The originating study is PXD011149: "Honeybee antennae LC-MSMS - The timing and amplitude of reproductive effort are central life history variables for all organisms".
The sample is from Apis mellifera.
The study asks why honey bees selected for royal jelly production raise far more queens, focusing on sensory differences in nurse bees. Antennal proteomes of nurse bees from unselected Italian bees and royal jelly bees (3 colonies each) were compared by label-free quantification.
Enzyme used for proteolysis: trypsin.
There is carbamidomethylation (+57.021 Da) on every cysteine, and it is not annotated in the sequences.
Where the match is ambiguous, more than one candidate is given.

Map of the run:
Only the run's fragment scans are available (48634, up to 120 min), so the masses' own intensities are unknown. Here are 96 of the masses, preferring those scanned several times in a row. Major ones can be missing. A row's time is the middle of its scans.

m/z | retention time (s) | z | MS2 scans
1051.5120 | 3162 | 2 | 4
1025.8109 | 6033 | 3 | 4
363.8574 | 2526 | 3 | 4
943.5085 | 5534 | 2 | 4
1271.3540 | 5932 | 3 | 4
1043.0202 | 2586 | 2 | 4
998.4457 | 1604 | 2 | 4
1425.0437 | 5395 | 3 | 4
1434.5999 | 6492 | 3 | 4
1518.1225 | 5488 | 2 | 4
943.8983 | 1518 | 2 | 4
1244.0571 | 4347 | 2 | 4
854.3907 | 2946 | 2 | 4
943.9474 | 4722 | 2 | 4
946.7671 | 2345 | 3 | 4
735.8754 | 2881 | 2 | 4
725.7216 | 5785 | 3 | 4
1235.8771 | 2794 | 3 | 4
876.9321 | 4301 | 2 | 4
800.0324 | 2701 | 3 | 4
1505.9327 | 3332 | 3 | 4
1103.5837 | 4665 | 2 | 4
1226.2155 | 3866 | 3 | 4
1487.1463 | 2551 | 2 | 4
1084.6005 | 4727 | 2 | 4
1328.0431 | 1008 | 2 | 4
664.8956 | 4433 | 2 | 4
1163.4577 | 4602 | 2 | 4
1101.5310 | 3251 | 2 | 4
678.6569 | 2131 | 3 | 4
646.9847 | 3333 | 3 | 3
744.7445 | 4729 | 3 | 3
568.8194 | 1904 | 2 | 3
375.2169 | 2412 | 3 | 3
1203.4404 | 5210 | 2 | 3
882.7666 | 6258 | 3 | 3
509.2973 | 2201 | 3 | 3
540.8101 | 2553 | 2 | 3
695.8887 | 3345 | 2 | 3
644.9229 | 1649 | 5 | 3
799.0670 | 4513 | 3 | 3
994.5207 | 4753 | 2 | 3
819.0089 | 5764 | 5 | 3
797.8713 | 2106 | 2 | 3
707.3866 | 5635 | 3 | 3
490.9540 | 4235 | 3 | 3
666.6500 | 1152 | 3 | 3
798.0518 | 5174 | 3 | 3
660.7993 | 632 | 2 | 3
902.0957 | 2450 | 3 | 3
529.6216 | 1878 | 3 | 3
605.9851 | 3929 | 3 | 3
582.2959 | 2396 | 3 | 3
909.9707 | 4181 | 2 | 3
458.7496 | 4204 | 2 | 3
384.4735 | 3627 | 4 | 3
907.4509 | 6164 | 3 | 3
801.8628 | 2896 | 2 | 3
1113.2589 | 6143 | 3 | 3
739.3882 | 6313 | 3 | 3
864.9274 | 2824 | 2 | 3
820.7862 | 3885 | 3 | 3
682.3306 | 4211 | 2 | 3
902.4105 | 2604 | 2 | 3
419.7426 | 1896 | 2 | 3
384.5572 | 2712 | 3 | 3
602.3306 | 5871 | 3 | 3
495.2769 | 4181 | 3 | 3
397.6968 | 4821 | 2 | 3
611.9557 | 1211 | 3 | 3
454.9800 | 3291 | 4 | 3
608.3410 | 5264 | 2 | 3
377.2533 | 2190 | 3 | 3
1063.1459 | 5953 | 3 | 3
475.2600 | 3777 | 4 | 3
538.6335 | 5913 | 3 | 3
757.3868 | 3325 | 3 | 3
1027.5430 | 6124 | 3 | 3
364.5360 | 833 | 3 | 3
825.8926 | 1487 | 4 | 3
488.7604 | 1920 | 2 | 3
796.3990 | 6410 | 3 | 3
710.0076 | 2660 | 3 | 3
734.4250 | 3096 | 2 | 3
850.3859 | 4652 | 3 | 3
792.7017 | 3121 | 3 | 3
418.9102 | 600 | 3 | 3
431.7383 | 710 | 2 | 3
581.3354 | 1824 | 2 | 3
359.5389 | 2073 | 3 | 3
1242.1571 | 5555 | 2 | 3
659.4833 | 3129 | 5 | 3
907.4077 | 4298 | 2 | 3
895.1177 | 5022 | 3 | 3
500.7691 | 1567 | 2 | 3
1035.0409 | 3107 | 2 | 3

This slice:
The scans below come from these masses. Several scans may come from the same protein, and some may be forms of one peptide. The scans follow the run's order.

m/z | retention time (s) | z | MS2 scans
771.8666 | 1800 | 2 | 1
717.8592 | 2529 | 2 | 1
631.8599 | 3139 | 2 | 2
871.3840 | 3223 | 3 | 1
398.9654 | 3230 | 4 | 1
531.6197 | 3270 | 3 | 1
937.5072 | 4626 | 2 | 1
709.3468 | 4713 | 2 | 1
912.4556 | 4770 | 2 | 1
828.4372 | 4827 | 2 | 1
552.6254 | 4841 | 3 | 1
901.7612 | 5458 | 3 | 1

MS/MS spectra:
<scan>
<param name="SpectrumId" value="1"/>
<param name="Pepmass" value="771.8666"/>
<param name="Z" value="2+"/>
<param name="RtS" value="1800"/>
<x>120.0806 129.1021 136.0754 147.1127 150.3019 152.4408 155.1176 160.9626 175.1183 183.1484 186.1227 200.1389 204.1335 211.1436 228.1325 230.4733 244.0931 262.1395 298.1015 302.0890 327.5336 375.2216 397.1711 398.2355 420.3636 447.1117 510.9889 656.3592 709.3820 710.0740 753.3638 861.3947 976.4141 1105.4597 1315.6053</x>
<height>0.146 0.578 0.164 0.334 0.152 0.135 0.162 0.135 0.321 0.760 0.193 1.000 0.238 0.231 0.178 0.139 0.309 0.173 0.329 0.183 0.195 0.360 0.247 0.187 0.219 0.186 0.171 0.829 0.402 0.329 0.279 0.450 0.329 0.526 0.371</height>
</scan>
Proposed sequence: NIPLEDGEEDNLGK (confidence 90%)
Explained peaks:
129.1021  y1-H2O+
147.1127  y1+
186.1227  y2-H2O+
200.1389  a2+
204.1335  y2+
228.1325  b2+
861.3947  y8+
976.4141  y9+
1105.4597  y10+
1315.6053  y12+

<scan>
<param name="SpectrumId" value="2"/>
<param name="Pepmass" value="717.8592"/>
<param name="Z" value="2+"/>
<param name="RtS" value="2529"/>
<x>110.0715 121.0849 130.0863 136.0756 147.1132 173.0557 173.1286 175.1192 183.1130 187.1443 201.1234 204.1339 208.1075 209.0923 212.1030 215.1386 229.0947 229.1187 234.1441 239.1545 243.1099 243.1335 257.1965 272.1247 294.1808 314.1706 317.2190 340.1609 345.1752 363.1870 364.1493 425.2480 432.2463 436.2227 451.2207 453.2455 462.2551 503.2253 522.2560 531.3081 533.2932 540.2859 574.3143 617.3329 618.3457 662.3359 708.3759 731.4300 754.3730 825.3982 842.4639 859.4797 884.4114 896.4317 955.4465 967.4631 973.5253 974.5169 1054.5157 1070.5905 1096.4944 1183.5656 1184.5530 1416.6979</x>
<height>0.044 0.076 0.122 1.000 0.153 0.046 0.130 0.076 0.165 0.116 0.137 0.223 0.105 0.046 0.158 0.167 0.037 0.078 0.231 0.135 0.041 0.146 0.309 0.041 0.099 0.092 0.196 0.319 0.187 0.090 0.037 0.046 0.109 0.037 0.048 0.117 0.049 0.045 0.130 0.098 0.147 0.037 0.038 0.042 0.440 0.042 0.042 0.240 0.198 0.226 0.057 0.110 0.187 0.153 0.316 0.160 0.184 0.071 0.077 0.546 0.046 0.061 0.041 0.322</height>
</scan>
Proposed sequence: QPLEAAYEAVESK (confidence 99%)
Explained peaks:
130.0863  y1-NH3+
136.0756  immonium Y
147.1132  y1+
208.1075  b2-H2O+
209.0923  b2-NH3+
234.1441  y2+
272.1247  internal EAA
314.1706  internal LEA
345.1752  y3-H2O+
363.1870  y3+
364.1493  internal AYE
451.2207  b4-NH3+
462.2551  y4+
522.2560  b5-NH3+
533.2932  y5+
662.3359  y6+
825.3982  y7+
884.4114  b8-H2O+
896.4317  y8+
955.4465  b9-H2O+
967.4631  y9+
1054.5157  b10-H2O+
1183.5656  b11-H2O+
1184.5530  b11-NH3+
Probable co-eluting peptide: VTYPNQISVDIGK (2+, m/z 717.39): b2+ 201.1234, y2+ 204.1339, y3+ 317.2190, y4+ 432.2463, y6+ 618.3457, y7+ 731.4300, y9+ 973.5253

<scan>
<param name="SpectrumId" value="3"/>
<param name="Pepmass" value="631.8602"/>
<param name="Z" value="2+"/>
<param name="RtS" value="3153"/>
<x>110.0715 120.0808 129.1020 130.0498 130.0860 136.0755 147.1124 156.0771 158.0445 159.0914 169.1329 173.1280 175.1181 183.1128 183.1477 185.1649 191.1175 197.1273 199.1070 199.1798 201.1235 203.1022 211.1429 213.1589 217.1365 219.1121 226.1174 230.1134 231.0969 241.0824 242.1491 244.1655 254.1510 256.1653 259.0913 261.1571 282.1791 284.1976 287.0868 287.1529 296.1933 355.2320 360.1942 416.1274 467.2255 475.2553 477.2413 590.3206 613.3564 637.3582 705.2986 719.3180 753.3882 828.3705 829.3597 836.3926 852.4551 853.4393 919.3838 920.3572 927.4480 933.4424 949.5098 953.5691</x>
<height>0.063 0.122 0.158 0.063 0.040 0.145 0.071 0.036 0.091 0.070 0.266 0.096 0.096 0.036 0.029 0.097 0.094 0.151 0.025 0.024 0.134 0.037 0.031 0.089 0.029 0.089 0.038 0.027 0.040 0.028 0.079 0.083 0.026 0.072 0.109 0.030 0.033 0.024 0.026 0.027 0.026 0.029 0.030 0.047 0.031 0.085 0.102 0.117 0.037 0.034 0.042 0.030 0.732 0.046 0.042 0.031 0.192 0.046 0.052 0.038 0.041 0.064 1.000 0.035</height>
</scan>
Proposed sequence: LSLPVYLNSTR (confidence 99%)
Explained peaks:
136.0755  immonium Y
169.1329  internal PV-CO
173.1280  a2+
175.1181  y1+
183.1128  b2-H2O+
183.1477  internal LP-CO
197.1273  internal PV
201.1235  b2+
211.1429  internal LP
287.1529  y5-NH3++
296.1933  b3-H2O+
360.1942  internal PVY
475.2553  y8++
477.2413  y4+
590.3206  y5+
753.3882  y6+
852.4551  y7+
949.5098  y8+

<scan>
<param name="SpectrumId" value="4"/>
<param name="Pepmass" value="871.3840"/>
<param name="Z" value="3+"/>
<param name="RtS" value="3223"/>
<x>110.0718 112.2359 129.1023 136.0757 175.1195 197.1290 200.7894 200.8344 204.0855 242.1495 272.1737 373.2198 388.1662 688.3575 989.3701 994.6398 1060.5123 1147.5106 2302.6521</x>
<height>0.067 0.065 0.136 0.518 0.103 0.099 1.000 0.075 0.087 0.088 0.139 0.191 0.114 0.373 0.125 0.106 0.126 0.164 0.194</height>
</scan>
Proposed sequence: MQQLEDEDELAYSNEESLDTPR (confidence 90%)
Explained peaks:
136.0757  immonium Y
175.1195  y1+
242.1495  internal QL
272.1737  y2+
373.2198  y3+
388.1662  b3+
688.3575  y6+
989.3701  b8+
1147.5106  y10+

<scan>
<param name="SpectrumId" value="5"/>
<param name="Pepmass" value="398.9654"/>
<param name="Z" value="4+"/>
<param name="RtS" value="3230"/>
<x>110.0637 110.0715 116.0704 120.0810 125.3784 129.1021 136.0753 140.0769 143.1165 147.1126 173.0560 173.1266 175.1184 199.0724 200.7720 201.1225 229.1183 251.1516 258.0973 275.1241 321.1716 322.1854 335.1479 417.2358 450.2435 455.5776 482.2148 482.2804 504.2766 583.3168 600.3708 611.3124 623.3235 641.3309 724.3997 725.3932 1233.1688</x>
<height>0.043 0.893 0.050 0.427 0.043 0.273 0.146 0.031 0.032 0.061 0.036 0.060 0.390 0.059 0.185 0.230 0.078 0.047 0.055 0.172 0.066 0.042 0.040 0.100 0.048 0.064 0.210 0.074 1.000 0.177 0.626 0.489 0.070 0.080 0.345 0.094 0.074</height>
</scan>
Proposed sequence: VEPLRDELHSLER (confidence 90%)
Explained peaks:
110.0715  immonium H
175.1184  y1+
201.1225  a2+
229.1183  b2+
251.1516  internal LH
321.1716  y5++
455.5776  y11+++
504.2766  y4+
611.3124  internal PLRDE
623.3235  y5-H2O+
641.3309  y5+
724.3997  internal PLRDEL

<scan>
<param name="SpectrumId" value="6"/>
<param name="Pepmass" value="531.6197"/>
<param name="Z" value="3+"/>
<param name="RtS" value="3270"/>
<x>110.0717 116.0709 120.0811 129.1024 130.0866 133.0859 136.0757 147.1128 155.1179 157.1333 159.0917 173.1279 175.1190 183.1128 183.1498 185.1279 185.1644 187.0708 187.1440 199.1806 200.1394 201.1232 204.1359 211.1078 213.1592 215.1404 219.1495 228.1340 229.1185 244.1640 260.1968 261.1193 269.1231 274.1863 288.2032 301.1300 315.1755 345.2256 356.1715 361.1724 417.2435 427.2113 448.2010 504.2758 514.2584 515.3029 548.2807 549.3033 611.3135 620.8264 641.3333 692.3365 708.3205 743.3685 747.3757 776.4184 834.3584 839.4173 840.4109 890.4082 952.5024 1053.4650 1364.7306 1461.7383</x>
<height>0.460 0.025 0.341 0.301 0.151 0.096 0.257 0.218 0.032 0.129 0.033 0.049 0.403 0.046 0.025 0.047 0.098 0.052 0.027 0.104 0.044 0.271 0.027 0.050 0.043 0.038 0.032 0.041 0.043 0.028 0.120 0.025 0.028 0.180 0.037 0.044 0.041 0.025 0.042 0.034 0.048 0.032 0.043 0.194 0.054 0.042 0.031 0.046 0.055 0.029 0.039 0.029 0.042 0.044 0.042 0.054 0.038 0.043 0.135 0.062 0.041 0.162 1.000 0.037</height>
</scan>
Same neutral mass as scan 5, in a different charge state. Recurring here: scan 5's b2+, y1+, y4+ and y5+.
Proposed sequence: VEPLRDELHSLER (confidence 99%)
Explained peaks:
110.0717  immonium H
175.1190  y1+
201.1232  a2+
211.1078  b2-H2O+
229.1185  b2+
417.2435  y3+
504.2758  y4+
514.2584  internal LRDE
611.3135  internal PLRDE
641.3333  y5+
747.3757  y12++
839.4173  b7+
952.5024  b8+
1364.7306  y11+

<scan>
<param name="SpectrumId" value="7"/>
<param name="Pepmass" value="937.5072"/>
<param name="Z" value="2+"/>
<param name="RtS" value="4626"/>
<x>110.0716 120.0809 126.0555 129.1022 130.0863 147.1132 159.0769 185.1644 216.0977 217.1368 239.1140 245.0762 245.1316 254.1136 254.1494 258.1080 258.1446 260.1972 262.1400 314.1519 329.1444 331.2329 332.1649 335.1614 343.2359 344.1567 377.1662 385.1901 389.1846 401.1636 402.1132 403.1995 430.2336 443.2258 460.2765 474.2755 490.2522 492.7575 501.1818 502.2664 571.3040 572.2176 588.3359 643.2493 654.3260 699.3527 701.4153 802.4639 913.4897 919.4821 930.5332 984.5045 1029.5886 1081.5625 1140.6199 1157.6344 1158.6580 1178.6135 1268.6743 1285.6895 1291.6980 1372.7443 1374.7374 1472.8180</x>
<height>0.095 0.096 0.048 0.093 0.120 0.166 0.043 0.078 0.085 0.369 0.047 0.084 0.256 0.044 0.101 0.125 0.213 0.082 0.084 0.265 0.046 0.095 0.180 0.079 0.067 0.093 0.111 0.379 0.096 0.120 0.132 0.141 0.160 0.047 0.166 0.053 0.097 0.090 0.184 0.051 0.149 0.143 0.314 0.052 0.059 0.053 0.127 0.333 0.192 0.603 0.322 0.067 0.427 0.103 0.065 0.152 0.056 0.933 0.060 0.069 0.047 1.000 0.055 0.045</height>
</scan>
Proposed sequence: MLSAVSQQVQTIQEALK (confidence 99%)
Explained peaks:
129.1022  y1-H2O+
130.0863  y1-NH3+
147.1132  y1+
159.0769  internal SA
216.0977  internal SQ
217.1368  a2+
245.1316  b2+
258.1080  internal QE
258.1446  internal SAV
260.1972  y2+
314.1519  b3-H2O+
329.1444  internal QEA
331.2329  y3+
332.1649  b3+
344.1567  internal SQQ
385.1901  b4-H2O+
403.1995  b4+
443.2258  internal VSQQ
460.2765  y4+
474.2755  a5+
502.2664  b5+
571.3040  y5-NH3+
588.3359  y5+
699.3527  b7-H2O+
701.4153  y6+
802.4639  y7+
913.4897  y8-NH3+
930.5332  y8+
1029.5886  y9+
1140.6199  y10-NH3+
1157.6344  y10+
1268.6743  b12-H2O+
1285.6895  y11+
1372.7443  y12+

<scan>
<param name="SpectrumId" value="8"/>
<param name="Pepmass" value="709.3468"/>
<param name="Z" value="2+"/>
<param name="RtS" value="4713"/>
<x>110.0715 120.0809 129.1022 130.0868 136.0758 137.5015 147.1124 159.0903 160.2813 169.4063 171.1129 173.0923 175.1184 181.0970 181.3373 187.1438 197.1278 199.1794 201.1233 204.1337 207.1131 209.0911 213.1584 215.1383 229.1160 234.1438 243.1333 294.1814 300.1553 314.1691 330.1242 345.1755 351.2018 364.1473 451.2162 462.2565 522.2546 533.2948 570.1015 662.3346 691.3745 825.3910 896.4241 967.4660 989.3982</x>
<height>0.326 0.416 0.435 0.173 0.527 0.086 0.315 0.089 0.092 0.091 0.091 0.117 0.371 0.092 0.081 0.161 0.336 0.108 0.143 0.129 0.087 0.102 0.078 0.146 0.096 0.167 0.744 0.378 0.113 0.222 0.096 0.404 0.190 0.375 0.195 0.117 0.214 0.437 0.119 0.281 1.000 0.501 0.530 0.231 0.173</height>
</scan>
Compared with scan 2, the neutral mass is about 17.02 Da lighter. Recurring here: scan 2's y1+, y2+, y4+, y5+, y6+, y7+, y8+ and y9+.
Proposed sequence: (pyro)-QPLEAAYEAVESK (confidence 99%)
Explained peaks:
129.1022  y1-H2O+
130.0868  y1-NH3+
136.0758  immonium Y
147.1124  y1+
171.1129  internal AV
181.0970  a2+
201.1233  internal VE-CO
209.0911  b2+
215.1383  internal LE-CO
229.1160  internal VE
234.1438  y2+
243.1333  internal LE
294.1814  a3+
300.1553  internal EAV
314.1691  internal LEA
345.1755  y3-H2O+
364.1473  internal AYE
451.2162  b4+
462.2565  y4+
522.2546  b5+
533.2948  y5+
662.3346  y6+
825.3910  y7+
896.4241  y8+
967.4660  y9+

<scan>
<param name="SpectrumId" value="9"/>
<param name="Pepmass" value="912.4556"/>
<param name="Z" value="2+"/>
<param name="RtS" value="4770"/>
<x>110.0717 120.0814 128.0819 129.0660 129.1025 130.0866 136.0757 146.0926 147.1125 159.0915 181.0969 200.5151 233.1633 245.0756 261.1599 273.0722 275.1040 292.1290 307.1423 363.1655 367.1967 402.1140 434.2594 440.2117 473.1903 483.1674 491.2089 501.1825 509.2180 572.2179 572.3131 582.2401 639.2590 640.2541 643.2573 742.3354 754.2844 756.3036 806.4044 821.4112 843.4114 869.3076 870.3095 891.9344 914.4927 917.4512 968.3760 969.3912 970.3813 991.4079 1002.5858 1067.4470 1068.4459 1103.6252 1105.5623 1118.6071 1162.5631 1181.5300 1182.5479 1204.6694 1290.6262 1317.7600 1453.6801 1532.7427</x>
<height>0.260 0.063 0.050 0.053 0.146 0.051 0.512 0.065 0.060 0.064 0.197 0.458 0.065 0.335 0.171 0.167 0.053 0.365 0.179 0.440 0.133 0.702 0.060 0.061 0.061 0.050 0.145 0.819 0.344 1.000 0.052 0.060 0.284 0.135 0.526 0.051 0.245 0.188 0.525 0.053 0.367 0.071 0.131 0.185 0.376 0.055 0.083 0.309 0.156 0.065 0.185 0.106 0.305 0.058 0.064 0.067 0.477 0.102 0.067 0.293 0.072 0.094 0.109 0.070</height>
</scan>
Proposed sequence: YQALWDLQPDNLYGK (confidence 90%)
Explained peaks:
129.1025  y1-H2O+
130.0866  y1-NH3+
136.0757  immonium Y
147.1125  y1+
159.0915  immonium W
275.1040  b2-NH3+
292.1290  b2+
363.1655  b3+
367.1967  y3+
440.2117  internal PDNL
806.4044  y7+
1162.5631  y10+

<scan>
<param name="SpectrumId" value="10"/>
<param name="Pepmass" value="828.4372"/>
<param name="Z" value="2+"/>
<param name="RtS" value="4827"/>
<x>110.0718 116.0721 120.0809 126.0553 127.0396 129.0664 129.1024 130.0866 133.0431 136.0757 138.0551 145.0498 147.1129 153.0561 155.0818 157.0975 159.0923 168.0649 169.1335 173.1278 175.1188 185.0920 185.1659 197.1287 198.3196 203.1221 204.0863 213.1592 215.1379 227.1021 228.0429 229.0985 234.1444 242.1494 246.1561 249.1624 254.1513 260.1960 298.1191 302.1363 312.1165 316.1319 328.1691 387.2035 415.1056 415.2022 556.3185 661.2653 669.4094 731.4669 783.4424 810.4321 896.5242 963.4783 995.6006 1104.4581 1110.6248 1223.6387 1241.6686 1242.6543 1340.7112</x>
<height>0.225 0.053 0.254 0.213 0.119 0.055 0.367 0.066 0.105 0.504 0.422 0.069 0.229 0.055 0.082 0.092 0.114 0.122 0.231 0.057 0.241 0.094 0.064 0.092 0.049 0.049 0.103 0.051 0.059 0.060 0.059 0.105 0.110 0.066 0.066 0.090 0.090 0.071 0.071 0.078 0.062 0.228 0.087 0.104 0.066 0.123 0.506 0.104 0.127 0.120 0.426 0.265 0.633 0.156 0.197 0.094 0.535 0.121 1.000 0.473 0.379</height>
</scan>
Proposed sequence: SPMVMDVLNIPGVQR (confidence 99%)
Explained peaks:
155.0818  internal PG
157.0975  a2+
175.1188  y1+
185.0920  b2+
185.1659  internal VL-CO
213.1592  internal VL
229.0985  internal PM
254.1513  internal PGV
298.1191  b3-H2O+
316.1319  b3+
328.1691  internal PMV
387.2035  a4+
415.2022  b4+
556.3185  y5+
661.2653  b6+
669.4094  y6+
783.4424  y7+
896.5242  y8+
995.6006  y9+
1110.6248  y10+
1223.6387  y11-H2O+
1241.6686  y11+
1340.7112  y12+

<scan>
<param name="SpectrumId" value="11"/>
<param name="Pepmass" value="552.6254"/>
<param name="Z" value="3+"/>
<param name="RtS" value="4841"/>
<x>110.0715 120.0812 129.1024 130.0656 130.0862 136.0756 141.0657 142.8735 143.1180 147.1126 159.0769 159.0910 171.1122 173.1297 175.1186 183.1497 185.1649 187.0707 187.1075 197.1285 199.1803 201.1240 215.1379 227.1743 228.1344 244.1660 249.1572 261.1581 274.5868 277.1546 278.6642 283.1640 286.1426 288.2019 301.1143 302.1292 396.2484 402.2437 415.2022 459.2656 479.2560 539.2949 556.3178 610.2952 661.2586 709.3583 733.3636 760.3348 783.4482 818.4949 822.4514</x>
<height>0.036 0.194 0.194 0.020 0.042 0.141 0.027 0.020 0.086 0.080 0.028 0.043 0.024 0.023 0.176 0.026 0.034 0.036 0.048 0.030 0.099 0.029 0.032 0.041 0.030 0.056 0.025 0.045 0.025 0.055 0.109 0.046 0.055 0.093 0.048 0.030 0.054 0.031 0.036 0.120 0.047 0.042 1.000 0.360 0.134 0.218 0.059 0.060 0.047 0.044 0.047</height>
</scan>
The same neutral mass as scan 10, in a different charge state and at about the same time. Shared peaks include that scan's b4+, b6+, y1+, y5+ and y7+.
Proposed sequence: SPMVMDVLNIPGVQR (confidence 99%)
Explained peaks:
175.1186  y1+
278.6642  y5++
402.2437  y3+
415.2022  b4+
459.2656  y4+
539.2949  y5-NH3+
556.3178  y5+
661.2586  b6+
760.3348  b7+
783.4482  y7+

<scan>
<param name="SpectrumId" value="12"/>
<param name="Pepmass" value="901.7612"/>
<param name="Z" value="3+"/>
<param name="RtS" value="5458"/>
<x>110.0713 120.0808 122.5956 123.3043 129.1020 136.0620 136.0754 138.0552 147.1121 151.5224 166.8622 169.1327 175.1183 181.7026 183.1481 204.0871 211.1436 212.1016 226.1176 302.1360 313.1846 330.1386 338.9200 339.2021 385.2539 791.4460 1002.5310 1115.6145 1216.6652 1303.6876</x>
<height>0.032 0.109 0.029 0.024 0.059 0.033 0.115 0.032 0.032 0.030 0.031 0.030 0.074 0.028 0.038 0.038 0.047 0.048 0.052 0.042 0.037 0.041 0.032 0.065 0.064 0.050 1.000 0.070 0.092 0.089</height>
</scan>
Proposed sequence: NSQYATDMFENVSTLPNSTAFPLR (confidence 90%)
Explained peaks:
120.0808  immonium F
136.0754  immonium Y
175.1183  y1+
183.1481  internal LP-CO
211.1436  internal LP
212.1016  internal PN
330.1386  b3+
385.2539  y3+
791.4460  y7+
1002.5310  y9+
1115.6145  y10+
1216.6652  y11+
1303.6876  y12+

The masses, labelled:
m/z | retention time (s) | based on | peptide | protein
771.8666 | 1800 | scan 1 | NIPLEDGEEDNLGK | Dynein heavy chain, cytoplasmic (A0A7M7L8C8)
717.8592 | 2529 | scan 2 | QPLEAAYEAVESK | Dynein heavy chain, cytoplasmic (A0A7M7L8C8)
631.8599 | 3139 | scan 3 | LSLPVYLNSTR | Dynein heavy chain, cytoplasmic (A0A7M7L8C8)
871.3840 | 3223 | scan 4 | MQQLEDEDELAYSNEESLDTPR | Dynein heavy chain, cytoplasmic (A0A7M7L8C8)
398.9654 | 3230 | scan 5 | VEPLRDELHSLER | Dynein heavy chain, cytoplasmic (A0A7M7L8C8)
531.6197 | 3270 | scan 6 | VEPLRDELHSLER | Dynein heavy chain, cytoplasmic (A0A7M7L8C8)
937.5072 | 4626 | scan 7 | MLSAVSQQVQTIQEALK | Dynein heavy chain, cytoplasmic (A0A7M7L8C8)
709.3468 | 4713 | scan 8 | (pyro)-QPLEAAYEAVESK | Dynein heavy chain, cytoplasmic (A0A7M7L8C8)
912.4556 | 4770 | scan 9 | YQALWDLQPDNLYGK | Dynein heavy chain, cytoplasmic (A0A7M7L8C8)
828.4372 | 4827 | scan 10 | SPMVMDVLNIPGVQR | Dynein heavy chain, cytoplasmic (A0A7M7L8C8)
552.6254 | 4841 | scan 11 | SPMVMDVLNIPGVQR | Dynein heavy chain, cytoplasmic (A0A7M7L8C8)
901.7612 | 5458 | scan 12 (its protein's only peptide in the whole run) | NSQYATDMFENVSTLPNSTAFPLR | Solute carrier family 12 member 9 (A0A7M7IJQ4) (rests on one peptide)

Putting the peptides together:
- Scans 1, 2, 3, 4, 5, 6, 7, 8, 9, 10 and 11: 8 peptides of Dynein heavy chain, cytoplasmic (LOC725068, A0A7M7L8C8). These scans cover residues 1035-1047, 1061-1075, 1589-1603, 1970-1986, 2395-2408, 3418-3430, 4359-4380 and 4619-4629 of its 4663 residues.